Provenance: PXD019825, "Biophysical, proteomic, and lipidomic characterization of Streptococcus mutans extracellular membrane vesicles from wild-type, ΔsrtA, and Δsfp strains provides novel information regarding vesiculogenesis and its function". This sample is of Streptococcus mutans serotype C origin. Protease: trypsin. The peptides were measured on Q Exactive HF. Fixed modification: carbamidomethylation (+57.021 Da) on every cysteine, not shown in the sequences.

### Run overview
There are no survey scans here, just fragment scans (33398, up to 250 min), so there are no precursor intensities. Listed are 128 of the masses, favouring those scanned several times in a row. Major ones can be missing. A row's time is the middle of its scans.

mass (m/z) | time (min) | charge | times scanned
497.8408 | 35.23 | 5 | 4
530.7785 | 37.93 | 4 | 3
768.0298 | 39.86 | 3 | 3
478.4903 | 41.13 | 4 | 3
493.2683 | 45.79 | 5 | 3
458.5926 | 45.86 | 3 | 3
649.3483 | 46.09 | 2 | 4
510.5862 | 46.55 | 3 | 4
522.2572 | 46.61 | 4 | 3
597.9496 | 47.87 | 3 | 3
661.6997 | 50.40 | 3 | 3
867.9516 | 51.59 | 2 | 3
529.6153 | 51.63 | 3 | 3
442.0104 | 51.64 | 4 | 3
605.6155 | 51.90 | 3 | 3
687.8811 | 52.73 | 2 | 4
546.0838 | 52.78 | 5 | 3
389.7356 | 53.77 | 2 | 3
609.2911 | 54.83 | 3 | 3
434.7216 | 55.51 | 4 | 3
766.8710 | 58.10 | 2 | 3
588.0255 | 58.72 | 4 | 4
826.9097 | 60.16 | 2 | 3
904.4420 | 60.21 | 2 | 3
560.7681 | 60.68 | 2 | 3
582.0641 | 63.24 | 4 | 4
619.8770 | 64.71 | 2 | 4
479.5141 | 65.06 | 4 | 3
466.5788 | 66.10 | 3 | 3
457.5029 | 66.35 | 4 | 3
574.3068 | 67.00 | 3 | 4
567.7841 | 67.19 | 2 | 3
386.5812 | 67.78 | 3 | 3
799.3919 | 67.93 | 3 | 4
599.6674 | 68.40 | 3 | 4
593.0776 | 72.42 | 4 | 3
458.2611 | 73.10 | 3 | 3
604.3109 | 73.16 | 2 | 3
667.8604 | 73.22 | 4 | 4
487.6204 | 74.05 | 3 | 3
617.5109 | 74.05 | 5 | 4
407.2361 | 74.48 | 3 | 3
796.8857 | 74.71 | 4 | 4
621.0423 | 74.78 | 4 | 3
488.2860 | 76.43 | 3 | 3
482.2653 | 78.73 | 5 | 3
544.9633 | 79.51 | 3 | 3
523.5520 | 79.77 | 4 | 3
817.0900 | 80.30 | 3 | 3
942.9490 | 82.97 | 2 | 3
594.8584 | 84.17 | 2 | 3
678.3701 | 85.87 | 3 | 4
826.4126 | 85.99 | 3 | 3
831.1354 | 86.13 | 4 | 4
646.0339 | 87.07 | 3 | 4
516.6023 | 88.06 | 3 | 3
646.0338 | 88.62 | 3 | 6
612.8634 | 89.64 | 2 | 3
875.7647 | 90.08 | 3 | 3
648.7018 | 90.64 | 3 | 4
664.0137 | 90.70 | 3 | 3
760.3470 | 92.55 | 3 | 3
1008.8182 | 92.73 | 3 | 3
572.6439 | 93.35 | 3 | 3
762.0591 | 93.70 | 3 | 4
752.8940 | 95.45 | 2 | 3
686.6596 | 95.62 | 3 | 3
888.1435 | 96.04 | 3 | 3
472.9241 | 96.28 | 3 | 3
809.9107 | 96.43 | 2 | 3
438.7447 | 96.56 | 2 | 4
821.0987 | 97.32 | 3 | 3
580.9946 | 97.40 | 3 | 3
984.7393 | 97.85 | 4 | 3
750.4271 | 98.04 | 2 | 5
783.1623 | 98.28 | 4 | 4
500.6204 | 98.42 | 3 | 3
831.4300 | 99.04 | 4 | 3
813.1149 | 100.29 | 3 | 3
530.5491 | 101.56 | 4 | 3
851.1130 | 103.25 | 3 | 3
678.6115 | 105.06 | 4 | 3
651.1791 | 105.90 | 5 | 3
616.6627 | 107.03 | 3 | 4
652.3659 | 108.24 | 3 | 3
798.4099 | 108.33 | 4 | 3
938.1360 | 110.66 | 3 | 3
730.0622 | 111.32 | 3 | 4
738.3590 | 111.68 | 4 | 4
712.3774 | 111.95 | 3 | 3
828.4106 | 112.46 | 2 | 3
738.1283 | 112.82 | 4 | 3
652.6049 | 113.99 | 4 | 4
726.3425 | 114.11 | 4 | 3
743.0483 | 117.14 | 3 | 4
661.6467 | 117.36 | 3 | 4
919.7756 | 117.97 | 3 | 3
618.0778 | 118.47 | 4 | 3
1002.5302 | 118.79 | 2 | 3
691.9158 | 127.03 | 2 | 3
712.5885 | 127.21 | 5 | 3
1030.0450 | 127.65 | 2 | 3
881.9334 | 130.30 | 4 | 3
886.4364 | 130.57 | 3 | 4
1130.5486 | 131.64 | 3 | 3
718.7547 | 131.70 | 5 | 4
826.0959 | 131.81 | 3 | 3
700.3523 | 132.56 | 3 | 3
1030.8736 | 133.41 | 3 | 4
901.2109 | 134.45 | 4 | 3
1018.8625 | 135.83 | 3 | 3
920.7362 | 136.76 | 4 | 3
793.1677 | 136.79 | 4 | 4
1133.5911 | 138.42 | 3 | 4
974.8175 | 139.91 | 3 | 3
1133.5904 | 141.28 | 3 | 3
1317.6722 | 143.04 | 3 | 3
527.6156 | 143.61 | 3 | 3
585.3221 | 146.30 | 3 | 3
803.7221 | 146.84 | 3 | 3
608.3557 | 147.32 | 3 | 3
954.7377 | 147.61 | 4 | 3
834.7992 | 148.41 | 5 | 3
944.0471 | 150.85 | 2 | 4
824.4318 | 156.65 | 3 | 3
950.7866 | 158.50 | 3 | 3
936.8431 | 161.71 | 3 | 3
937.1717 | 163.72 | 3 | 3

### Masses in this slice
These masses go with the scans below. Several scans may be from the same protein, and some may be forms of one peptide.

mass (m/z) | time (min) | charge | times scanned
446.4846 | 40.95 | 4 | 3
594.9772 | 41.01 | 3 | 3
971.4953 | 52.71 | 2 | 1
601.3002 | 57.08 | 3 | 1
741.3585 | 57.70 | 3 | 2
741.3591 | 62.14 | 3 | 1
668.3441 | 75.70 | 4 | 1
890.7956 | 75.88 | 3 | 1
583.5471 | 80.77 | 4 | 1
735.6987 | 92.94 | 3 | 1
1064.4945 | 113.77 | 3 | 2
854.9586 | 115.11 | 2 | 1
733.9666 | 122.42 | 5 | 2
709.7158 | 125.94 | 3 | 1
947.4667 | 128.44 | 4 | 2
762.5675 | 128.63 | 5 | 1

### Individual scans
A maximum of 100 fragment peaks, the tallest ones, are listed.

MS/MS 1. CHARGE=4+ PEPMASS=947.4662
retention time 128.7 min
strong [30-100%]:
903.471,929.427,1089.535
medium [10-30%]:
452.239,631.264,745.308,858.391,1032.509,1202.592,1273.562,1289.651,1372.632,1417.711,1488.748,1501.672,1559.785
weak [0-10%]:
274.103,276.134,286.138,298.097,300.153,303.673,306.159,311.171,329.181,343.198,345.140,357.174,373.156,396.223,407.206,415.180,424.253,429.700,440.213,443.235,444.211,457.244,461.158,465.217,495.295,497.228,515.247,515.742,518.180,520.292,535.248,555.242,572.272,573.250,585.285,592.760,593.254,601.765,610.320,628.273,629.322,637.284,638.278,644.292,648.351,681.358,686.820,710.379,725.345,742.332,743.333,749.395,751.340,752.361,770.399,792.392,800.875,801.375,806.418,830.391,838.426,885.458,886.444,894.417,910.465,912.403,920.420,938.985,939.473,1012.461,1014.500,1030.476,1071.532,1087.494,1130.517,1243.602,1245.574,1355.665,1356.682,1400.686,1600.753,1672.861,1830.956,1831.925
Peptide matches: {"HCYGINLATGDAVEVGEAVGTIAAQSIGEPGTQLTMR": "near certain, 99%"}
From: DNA-directed RNA polymerase subunit beta' (rpoC, Q8DS47)
Annotated peaks:
306.16	y_2
407.21	y_3
520.29	y_4
648.35	y_5
749.40	y_6
806.42	y_7
903.47	y_8
452.24	y_8²⁺
1032.51	y_9
1089.54	y_10
1289.65	y_12
1417.71	y_13
1488.75	y_14
1559.79	y_15
1672.86	y_16
298.10	b_2
461.16	b_3
518.18	b_4
631.26	b_5
745.31	b_6
373.16	b_6²⁺
858.39	b_7
429.70	b_7²⁺
929.43	b_8
465.22	b_8²⁺
1030.48	b_9
515.74	b_9²⁺
1087.49	b_10
601.77	b_11²⁺
1273.56	b_12
637.28	b_12²⁺
1372.63	b_13
686.82	b_13²⁺
1501.67	b_14
751.34	b_14²⁺
1600.75	b_15
800.88	b_15²⁺
885.46	y_8-H2O
886.44	y_8-NH3
443.24	y_8-H2O²⁺
1014.50	y_9-H2O
1071.53	y_10-H2O
1400.69	y_13-NH3
912.40	b_8-NH3
1012.46	b_9-H2O
535.25	b_10-H2O²⁺
592.76	b_11-H2O²⁺
593.25	b_11-NH3²⁺
628.27	b_12-H2O²⁺
742.33	b_14-H2O²⁺
920.42	b_18-H2O²⁺
1245.57	a_12
274.10	TGD internal
286.14	DAV internal
300.15	AVE internal
311.17	QSI-H2O internal
329.18	QSI internal
343.20	TQL internal
345.14	ATGD internal
357.17	VGEA internal
415.18	DAVE internal
801.38	b_15²⁺ isotope

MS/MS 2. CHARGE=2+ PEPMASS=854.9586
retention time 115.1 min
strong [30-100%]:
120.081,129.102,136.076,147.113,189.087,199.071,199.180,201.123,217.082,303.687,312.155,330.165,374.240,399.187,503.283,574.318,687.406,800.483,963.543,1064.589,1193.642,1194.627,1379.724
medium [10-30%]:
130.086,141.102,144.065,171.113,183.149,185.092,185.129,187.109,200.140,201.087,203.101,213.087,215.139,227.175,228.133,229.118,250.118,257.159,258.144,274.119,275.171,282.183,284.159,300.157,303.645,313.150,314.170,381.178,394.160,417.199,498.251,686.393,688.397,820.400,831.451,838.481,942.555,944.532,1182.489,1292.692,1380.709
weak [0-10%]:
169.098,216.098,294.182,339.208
Peptide matches: {"DTLSVETYLLAEVQK": "very likely, 90%"}
From: DNA-directed RNA polymerase subunit beta' (rpoC, Q8DS47)
Annotated peaks:
147.11	y_1
275.17	y_2
374.24	y_3
503.28	y_4
574.32	y_5
687.41	y_6
800.48	y_7
963.54	y_8
1064.59	y_9
1193.64	y_10
1292.69	y_11
1379.72	y_12
217.08	b_2
330.17	b_3
417.20	b_4
129.10	y_1-H2O
130.09	y_1-NH3
257.16	y_2-H2O
258.14	y_2-NH3
199.07	b_2-H2O
312.16	b_3-H2O
399.19	b_4-H2O
498.25	b_5-H2O
189.09	a_2
169.10	SV-H2O internal
185.13	LA internal
187.11	SV internal
199.18	LL-CO internal
200.14	VQ-CO internal
201.09	AE internal
201.12	LS internal
215.14	TL internal
227.18	LL internal
228.13	VQ internal
229.12	VE internal
300.16	AEV internal
314.17	LAE internal
394.16	ETY internal
136.08	imm. Y

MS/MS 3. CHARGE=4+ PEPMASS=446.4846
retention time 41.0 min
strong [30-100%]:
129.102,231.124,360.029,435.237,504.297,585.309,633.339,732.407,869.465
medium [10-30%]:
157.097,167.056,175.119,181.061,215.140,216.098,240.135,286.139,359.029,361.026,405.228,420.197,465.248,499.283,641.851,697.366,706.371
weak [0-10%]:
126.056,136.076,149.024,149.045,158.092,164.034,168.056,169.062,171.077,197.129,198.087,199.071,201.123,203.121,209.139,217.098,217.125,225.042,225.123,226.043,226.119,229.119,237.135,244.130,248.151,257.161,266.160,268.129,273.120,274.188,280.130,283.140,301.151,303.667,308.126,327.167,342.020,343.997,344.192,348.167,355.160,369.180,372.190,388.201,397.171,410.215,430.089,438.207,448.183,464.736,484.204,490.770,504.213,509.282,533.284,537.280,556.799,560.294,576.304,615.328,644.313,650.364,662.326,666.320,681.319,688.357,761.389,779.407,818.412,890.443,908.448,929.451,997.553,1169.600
Peptide matches: {"SQGVEIGDKHVEVMVR": "near certain, 99%"}
From: DNA-directed RNA polymerase subunit beta' (rpoC, Q8DS47)
Annotated peaks:
175.12	y_1
274.19	y_2
405.23	y_3
504.30	y_4
633.34	y_5
732.41	y_6
869.47	y_7
435.24	y_7²⁺
997.55	y_8
499.28	y_8²⁺
556.80	y_9²⁺
1169.60	y_10
585.31	y_10²⁺
641.85	y_11²⁺
706.37	y_12²⁺
216.10	b_2
273.12	b_3
372.19	b_4
158.09	y_1-NH3
257.16	y_2-NH3
388.20	y_3-NH3
615.33	y_5-H2O
490.77	y_8-NH3²⁺
576.30	y_10-H2O²⁺
697.37	y_12-H2O²⁺
198.09	b_2-H2O
199.07	b_2-NH3
355.16	b_4-NH3
484.20	b_5-NH3
344.19	a_4
129.10	GV-CO internal
157.10	GV internal
201.12	VE-CO internal
209.14	HV-CO internal
229.12	VE internal
237.14	HV internal
244.13	DK internal
266.16	KH internal
268.13	GVE-H2O internal
286.14	GVE internal
301.15	GDK internal
438.21	GDKH internal
465.25	HVEV internal

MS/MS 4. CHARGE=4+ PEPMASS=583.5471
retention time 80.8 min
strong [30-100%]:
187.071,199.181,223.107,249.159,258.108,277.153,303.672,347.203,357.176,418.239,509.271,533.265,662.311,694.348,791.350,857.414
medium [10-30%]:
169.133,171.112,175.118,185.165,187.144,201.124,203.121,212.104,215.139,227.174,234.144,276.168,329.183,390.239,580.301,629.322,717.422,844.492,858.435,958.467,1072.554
Peptide matches: {"GEAVITEVKGQVTDIEEDAATR": "very likely, 90%"}
From: DNA-directed RNA polymerase subunit beta' (rpoC, Q8DS47)
Annotated peaks:
175.12	y_1
276.17	y_2
347.20	y_3
418.24	y_4
533.27	y_5
662.31	y_6
791.35	y_7
187.07	b_2
258.11	b_3
357.18	b_4
329.18	a_4
171.11	AV internal
187.14	IT-CO internal
201.12	VT internal
215.14	IT internal
Likely also present: IYILAAGTSYNAGFASK, charge 3, m/z 582.97; its peaks: y_2 234.14, b_2 277.15, b_3 390.24, y_5 509.27, y_7 694.35, y_8 857.41

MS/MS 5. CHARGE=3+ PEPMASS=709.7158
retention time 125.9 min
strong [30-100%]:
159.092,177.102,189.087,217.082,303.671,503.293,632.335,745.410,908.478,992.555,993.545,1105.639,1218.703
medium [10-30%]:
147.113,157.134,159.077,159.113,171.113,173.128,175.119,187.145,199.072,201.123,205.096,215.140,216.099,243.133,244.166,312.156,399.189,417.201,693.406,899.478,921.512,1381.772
Against scan 2, the neutral mass is about 418.22 Da heavier. The peaks in common include scan 2's b_2 and b_4. Moved by the same mass: scan 2's y_2 to 693.41 (y_5 here), y_4 to 921.51 (y_7 here), y_5 to 992.56 (y_8 here), y_6 to 1105.64 (y_9 here), y_7 to 1218.70 (y_10 here).
Peptide matches: {"DTLSVETYLLAEVQKVYR": "near certain, 99%"}
From: DNA-directed RNA polymerase subunit beta' (rpoC, Q8DS47)
Annotated peaks:
175.12	y_1
693.41	y_5
921.51	y_7
992.56	y_8
1105.64	y_9
1218.70	y_10
1381.77	y_11
899.48	y_15²⁺
217.08	b_2
417.20	b_4
199.07	b_2-H2O
312.16	b_3-H2O
399.19	b_4-H2O
189.09	a_2
173.13	LS-CO internal
187.15	TL-CO internal
201.12	LS internal
215.14	TL internal

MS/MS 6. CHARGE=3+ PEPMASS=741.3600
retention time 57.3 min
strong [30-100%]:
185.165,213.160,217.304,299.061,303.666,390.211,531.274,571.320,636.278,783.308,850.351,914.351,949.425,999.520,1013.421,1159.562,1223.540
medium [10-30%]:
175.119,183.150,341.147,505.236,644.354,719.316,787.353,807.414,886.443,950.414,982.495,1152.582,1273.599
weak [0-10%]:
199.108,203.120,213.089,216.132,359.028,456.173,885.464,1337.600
Peptide matches: {"LVETQDAKNPIVMM[Oxidation]MDSGAR": "very likely, 95%"}
From: DNA-directed RNA polymerase subunit beta' (rpoC, Q8DS47)
Annotated peaks:
175.12	y_1
390.21	y_4
505.24	y_5
636.28	y_6
783.31	y_7
914.35	y_8
1013.42	y_9
1223.54	y_11
1337.60	y_12
213.16	b_2
885.46	b_8
999.52	b_9
719.32	y_7-CH4SO
850.35	y_8-CH4SO
949.43	y_9-CH4SO
1159.56	y_11-CH4SO
1273.60	y_12-CH4SO
982.50	b_9-NH3
185.17	a_2

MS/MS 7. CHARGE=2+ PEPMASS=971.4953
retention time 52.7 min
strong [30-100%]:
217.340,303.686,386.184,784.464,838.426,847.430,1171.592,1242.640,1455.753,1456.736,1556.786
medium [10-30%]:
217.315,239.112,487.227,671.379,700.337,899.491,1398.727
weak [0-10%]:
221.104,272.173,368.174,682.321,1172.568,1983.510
Peptide matches: {"TFHTGGVASNADITQGLPR": "near certain, 99%"}
From: DNA-directed RNA polymerase subunit beta' (rpoC, Q8DS47)
Annotated peaks:
272.17	y_2
671.38	y_6
784.46	y_7
899.49	y_8
1171.59	y_11
1242.64	y_12
1398.73	y_14
1455.75	y_15
1556.79	y_16
847.43	y_17²⁺
386.18	b_3
487.23	b_4
700.34	b_7
838.43	y_17-H2O²⁺
368.17	b_3-H2O
682.32	b_7-H2O
221.10	HT-H2O internal
239.11	HT internal

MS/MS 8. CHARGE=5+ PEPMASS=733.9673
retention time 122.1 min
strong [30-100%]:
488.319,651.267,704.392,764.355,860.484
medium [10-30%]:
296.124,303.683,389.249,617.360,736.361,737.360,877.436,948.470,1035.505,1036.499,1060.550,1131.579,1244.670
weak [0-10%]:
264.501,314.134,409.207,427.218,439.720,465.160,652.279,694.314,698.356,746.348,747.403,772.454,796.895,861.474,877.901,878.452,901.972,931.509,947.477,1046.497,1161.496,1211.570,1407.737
Peptide matches: {"HPETGEIIASPDTLITEDMAHYIAEAGVSEVTIR": "very likely, 90%"}
From: DNA-directed RNA polymerase subunit beta' (rpoC, Q8DS47)
Annotated peaks:
389.25	y_3
488.32	y_4
617.36	y_5
704.39	y_6
860.48	y_8
931.51	y_9
1060.55	y_10
1131.58	y_11
1244.67	y_12
1407.74	y_13
1046.50	y_19²⁺
651.27	b_6
764.36	b_7
877.44	b_8
948.47	b_9
1035.51	b_10
1211.57	b_22²⁺
746.35	b_7-H2O
736.36	a_7
296.12	PDT-H2O internal
314.13	PDT internal
427.22	PDTL internal
1036.50	b_10 isotope

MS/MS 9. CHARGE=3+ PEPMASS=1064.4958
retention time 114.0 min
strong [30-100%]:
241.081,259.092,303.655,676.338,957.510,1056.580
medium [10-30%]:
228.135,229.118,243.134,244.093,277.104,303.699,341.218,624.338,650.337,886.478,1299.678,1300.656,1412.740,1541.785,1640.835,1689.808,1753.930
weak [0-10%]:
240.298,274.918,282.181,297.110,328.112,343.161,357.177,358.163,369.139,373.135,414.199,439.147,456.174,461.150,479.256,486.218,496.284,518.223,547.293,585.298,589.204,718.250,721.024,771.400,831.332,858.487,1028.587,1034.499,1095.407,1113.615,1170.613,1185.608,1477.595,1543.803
Peptide matches: {"YRNLEPLAVNEIEVIEDSEEQEDTVEE": "very likely, 90%"}
From: DNA-directed RNA polymerase subunit beta' (rpoC, Q8DS47)
Annotated peaks:
277.10	y_2
547.29	b_4
676.34	b_5
886.48	b_7
957.51	b_8
479.26	b_8²⁺
1056.58	b_9
1170.61	b_10
1299.68	b_11
650.34	b_11²⁺
1412.74	b_12
1541.79	b_13
771.40	b_13²⁺
1640.84	b_14
1753.93	b_15
259.09	y_2-H2O
358.16	y_3-H2O
831.33	y_7-H2O
1034.50	b_18-NH3²⁺
1028.59	a_9
228.14	NL internal
229.12	EV internal
243.13	LE internal
244.09	NE internal
282.18	PLA internal
343.16	VNE internal
357.18	NLE internal
373.14	QED internal
414.20	AVNE internal
461.15	EDSE internal
486.22	NEIE internal

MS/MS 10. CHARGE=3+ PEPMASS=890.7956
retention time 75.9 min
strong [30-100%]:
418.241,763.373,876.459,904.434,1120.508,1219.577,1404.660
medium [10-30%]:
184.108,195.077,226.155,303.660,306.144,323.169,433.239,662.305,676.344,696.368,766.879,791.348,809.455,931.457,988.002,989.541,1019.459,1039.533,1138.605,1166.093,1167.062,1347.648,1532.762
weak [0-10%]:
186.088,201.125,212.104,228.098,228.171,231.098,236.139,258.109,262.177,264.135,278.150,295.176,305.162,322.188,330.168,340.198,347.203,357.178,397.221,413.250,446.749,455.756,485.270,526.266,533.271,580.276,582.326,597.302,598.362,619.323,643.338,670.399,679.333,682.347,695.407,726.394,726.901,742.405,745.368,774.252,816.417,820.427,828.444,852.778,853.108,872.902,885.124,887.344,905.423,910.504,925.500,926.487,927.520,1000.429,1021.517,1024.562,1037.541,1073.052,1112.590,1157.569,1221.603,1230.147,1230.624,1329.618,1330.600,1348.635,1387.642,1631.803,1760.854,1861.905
Relative to scan 4, the neutral mass is about 339.21 Da heavier. Shared peaks include scan 4's y_3, y_4, y_5, y_6 and y_7. Moved by the same mass: scan 4's b_2 to 526.27 (b_5 here), b_3 to 597.30 (b_6 here), b_4 to 696.37 (b_7 here).
Peptide matches: {"NPKGEAVITEVKGQVTDIEEDAATR": "very likely, 90%"}
From: DNA-directed RNA polymerase subunit beta' (rpoC, Q8DS47)
Annotated peaks:
347.20	y_3
418.24	y_4
533.27	y_5
662.31	y_6
791.35	y_7
904.43	y_8
1019.46	y_9
1120.51	y_10
1219.58	y_11
1347.65	y_12
1404.66	y_13
1532.76	y_14
766.88	y_14²⁺
1631.80	y_15
816.42	y_15²⁺
1760.85	y_16
1861.91	y_17
931.46	y_17²⁺
988.00	y_18²⁺
1037.54	y_19²⁺
1073.05	y_20²⁺
1166.09	y_22²⁺
1230.15	y_23²⁺
820.43	y_23³⁺
852.78	y_24³⁺
212.10	b_2
340.20	b_3
397.22	b_4
526.27	b_5
597.30	b_6
696.37	b_7
809.46	b_8
910.50	b_9
455.76	b_9²⁺
1039.53	b_10
1138.61	b_11
726.39	b_14²⁺
1329.62	y_12-H2O
1330.60	y_12-NH3
1387.64	y_13-NH3
1157.57	y_22-NH3²⁺
1221.60	y_23-NH3²⁺
195.08	b_2-NH3
322.19	b_3-H2O
323.17	b_3-NH3
580.28	b_6-NH3
679.33	b_7-NH3
446.75	b_9-H2O²⁺
1021.52	b_10-H2O
184.11	a_2
885.12	parent-NH3³⁺
186.09	GQ internal
201.13	VT internal
226.16	PK internal
228.17	VK internal
231.10	TE internal
258.11	GEA internal
330.17	TEV internal
357.18	GEAV internal
413.25	VKGQ internal
582.33	PKGEAV internal
726.90	b_14²⁺ isotope

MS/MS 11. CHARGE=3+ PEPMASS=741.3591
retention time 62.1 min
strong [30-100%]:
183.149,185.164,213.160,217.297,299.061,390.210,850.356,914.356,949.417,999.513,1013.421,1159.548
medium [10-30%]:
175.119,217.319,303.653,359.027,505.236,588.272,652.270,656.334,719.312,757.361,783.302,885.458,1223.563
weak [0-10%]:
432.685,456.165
Same precursor as scan 6, but 5 min later. A modification may sit on another residue here, which would move the fragments between the two sites. Shared peaks include scan 6's b_9, y_1, y_4, y_5, y_7, y_8, y_9 and y_11.
Peptide matches: {"LVETQDAKNPIVMMM[Oxidation]DSGAR": "very likely, 95%"}
From: DNA-directed RNA polymerase subunit beta' (rpoC, Q8DS47)
Annotated peaks:
175.12	y_1
390.21	y_4
505.24	y_5
652.27	y_6
783.30	y_7
914.36	y_8
1013.42	y_9
1223.56	y_11
213.16	b_2
757.36	b_7
885.46	b_8
999.51	b_9
588.27	y_6-CH4SO
719.31	y_7-CH4SO
850.36	y_8-CH4SO
949.42	y_9-CH4SO
185.16	a_2

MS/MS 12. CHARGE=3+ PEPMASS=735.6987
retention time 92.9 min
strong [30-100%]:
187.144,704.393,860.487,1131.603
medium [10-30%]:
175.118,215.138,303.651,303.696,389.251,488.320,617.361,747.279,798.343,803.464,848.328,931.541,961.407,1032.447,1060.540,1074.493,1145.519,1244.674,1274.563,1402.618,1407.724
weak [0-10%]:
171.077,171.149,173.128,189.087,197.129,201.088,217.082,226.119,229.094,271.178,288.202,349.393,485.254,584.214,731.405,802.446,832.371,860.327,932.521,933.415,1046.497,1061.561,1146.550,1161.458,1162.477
Compared with scan 8, the neutral mass is about 1460.73 Da lighter. Recurring here: scan 8's y_4, y_5, y_6, y_8, y_11, y_12, y_13 and y_19²⁺.
Peptide matches: {"ITEDMAHYIAEAGVSEVTIR": "near certain, 99%"}
From: DNA-directed RNA polymerase subunit beta' (rpoC, Q8DS47)
Annotated peaks:
175.12	y_1
288.20	y_2
389.25	y_3
488.32	y_4
617.36	y_5
704.39	y_6
803.46	y_7
860.49	y_8
1131.60	y_11
1244.67	y_12
1407.72	y_13
1046.50	y_19²⁺
215.14	b_2
798.34	b_7
961.41	b_8
1074.49	b_9
1145.52	b_10
1274.56	b_11
1402.62	b_13
271.18	y_2-NH3
197.13	b_2-H2O
187.14	a_2
933.42	a_8
189.09	SE-CO internal
201.09	AE internal
217.08	SE internal

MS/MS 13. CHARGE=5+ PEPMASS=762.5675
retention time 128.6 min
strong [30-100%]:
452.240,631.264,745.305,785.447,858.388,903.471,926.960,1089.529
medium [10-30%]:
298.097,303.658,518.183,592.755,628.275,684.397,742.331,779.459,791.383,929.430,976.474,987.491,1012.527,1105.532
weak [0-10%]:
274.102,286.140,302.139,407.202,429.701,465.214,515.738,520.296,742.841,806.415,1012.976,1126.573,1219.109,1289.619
Peptide matches: {"HCYGINLATGDAVEVGEAVGTIAAQSIGEPGTQLTMR with a sodium ion in place of a proton (+21.982 Da); the site is not settled": "toss-up, 40%"}
From: DNA-directed RNA polymerase subunit beta' (rpoC, Q8DS47), if the peptide is right
Annotated peaks:
407.20	y_3
520.30	y_4
806.42	y_7
903.47	y_8
452.24	y_8²⁺
791.38	y_15²⁺
926.96	y_18²⁺
1219.11	y_24²⁺
298.10	b_2
518.18	b_4
631.26	b_5
745.31	b_6
858.39	b_7
429.70	b_7²⁺
929.43	b_8
465.21	b_8²⁺
515.74	b_9²⁺
592.76	b_11-H2O²⁺
628.28	b_12-H2O²⁺
742.33	b_14-H2O²⁺
1105.53	b_22-H2O²⁺
274.10	TGD internal
286.14	DAV internal

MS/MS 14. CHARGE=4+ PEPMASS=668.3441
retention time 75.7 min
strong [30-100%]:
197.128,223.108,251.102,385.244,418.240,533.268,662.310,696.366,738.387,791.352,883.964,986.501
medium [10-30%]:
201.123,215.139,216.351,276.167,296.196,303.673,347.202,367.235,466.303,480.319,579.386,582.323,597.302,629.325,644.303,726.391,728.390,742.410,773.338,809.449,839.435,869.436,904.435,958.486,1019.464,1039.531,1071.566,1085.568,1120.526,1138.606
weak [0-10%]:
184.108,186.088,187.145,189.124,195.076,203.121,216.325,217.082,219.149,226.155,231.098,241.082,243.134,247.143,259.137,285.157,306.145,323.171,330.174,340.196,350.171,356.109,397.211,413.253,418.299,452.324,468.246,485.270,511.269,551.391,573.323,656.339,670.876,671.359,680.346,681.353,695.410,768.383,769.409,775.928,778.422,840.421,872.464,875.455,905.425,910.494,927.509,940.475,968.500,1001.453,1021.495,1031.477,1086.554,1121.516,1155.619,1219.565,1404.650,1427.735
Same neutral mass as scan 10, in a different charge state and at about the same time. Shared peaks include that scan's y_5, y_6, y_7, y_8, y_9, y_10, y_11 and y_13.
Peptide matches: {"NPKGEAVITEVKGQVTDIEEDAATR": "near certain, 99%"}
From: DNA-directed RNA polymerase subunit beta' (rpoC, Q8DS47)
Annotated peaks:
276.17	y_2
347.20	y_3
418.24	y_4
533.27	y_5
662.31	y_6
791.35	y_7
904.44	y_8
1019.46	y_9
1120.53	y_10
1219.57	y_11
1404.65	y_13
340.20	b_3
397.21	b_4
597.30	b_6
696.37	b_7
809.45	b_8
910.49	b_9
1039.53	b_10
1138.61	b_11
726.39	b_14²⁺
775.93	b_15²⁺
883.96	b_17²⁺
259.14	y_2-NH3
330.17	y_3-NH3
644.30	y_6-H2O
773.34	y_7-H2O
1001.45	y_9-H2O
195.08	b_2-NH3
323.17	b_3-NH3
511.27	b_10-H2O²⁺
875.46	b_17-NH3²⁺
184.11	a_2
186.09	GQ internal
187.15	IT-CO internal
197.13	IT-H2O internal
201.12	VT internal
215.14	IT internal
217.08	TD internal
226.16	PK internal
231.10	TE internal
243.13	IE internal
285.16	GQV internal
385.24	AVIT internal
582.32	PKGEAV internal
Likely also present: SYVFTPYTMVK, charge 2, m/z 668.33; its peaks: b_2 251.10, b_3 350.17, y_6 738.39, y_7 839.44, y_8 986.50, y_9 1085.57

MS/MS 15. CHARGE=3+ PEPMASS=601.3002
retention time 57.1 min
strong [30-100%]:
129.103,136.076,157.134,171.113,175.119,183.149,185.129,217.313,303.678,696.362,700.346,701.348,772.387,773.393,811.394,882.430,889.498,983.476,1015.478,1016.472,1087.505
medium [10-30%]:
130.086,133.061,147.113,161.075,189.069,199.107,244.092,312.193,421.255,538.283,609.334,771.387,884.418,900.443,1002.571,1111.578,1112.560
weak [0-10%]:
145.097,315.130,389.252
Peptide matches: {"GMTDTALKTADSGYLTR via the M+1 peak": "near certain, 99%"}
From: DNA-directed RNA polymerase subunit beta' (rpoC, Q8DS47)
Annotated peaks:
175.12	y_1
389.25	y_3
609.33	y_5
696.36	y_6
811.39	y_7
882.43	y_8
983.48	y_9
1111.58	y_10
189.07	b_2
1087.51	b_11-H2O
161.08	a_2
136.08	imm. Y

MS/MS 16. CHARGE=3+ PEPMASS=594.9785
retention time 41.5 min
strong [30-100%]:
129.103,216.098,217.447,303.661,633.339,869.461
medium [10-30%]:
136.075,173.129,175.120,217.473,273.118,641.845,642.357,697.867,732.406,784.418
Same neutral mass as scan 3, in a different charge state. Shared peaks include scan 3's b_2, b_3, y_1, y_5, y_6, y_7 and y_11²⁺.
Peptide matches: {"SQGVEIGDKHVEVMVR": "very likely, 90%"}
From: DNA-directed RNA polymerase subunit beta' (rpoC, Q8DS47)
Annotated peaks:
175.12	y_1
633.34	y_5
732.41	y_6
869.46	y_7
641.85	y_11²⁺
784.42	y_14²⁺
216.10	b_2
273.12	b_3
697.87	y_12-NH3²⁺

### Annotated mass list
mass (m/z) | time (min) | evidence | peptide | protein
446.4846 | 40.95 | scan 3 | SQGVEIGDKHVEVMVR | rpoC
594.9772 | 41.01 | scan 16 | SQGVEIGDKHVEVMVR | rpoC
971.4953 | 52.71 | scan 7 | TFHTGGVASNADITQGLPR | rpoC
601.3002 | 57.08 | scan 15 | GMTDTALKTADSGYLTR via the M+1 peak | rpoC
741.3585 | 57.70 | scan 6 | LVETQDAKNPIVMM[Oxidation]MDSGAR | rpoC
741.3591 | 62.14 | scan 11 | LVETQDAKNPIVMMM[Oxidation]DSGAR | rpoC
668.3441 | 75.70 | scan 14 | NPKGEAVITEVKGQVTDIEEDAATR | rpoC
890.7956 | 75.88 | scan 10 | NPKGEAVITEVKGQVTDIEEDAATR | rpoC
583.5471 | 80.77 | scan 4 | GEAVITEVKGQVTDIEEDAATR | rpoC
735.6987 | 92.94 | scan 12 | ITEDMAHYIAEAGVSEVTIR | rpoC
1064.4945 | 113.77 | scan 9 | YRNLEPLAVNEIEVIEDSEEQEDTVEE | rpoC
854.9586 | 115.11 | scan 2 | DTLSVETYLLAEVQK | rpoC
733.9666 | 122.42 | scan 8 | HPETGEIIASPDTLITEDMAHYIAEAGVSEVTIR | rpoC
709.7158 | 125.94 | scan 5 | DTLSVETYLLAEVQKVYR | rpoC
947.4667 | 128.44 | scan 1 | HCYGINLATGDAVEVGEAVGTIAAQSIGEPGTQLTMR | rpoC
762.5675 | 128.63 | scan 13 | HCYGINLATGDAVEVGEAVGTIAAQSIGEPGTQLTMR, carrying a sodium ion in place of a proton (+21.982 Da) at an undetermined site (only a guess) | rpoC, if the peptide is right

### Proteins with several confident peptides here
- Scans 1, 2, 3, 4, 5, 6, 7, 8, 9, 10, 11, 12, 14, 15 and 16: 12 peptides of DNA-directed RNA polymerase subunit beta' (rpoC, Q8DS47). These scans cover residues 717-736, 787-803, 855-888, 902-957, 966-990, 1042-1075 and 1183-1209 of its 1209 residues. Scan 13 may belong here too.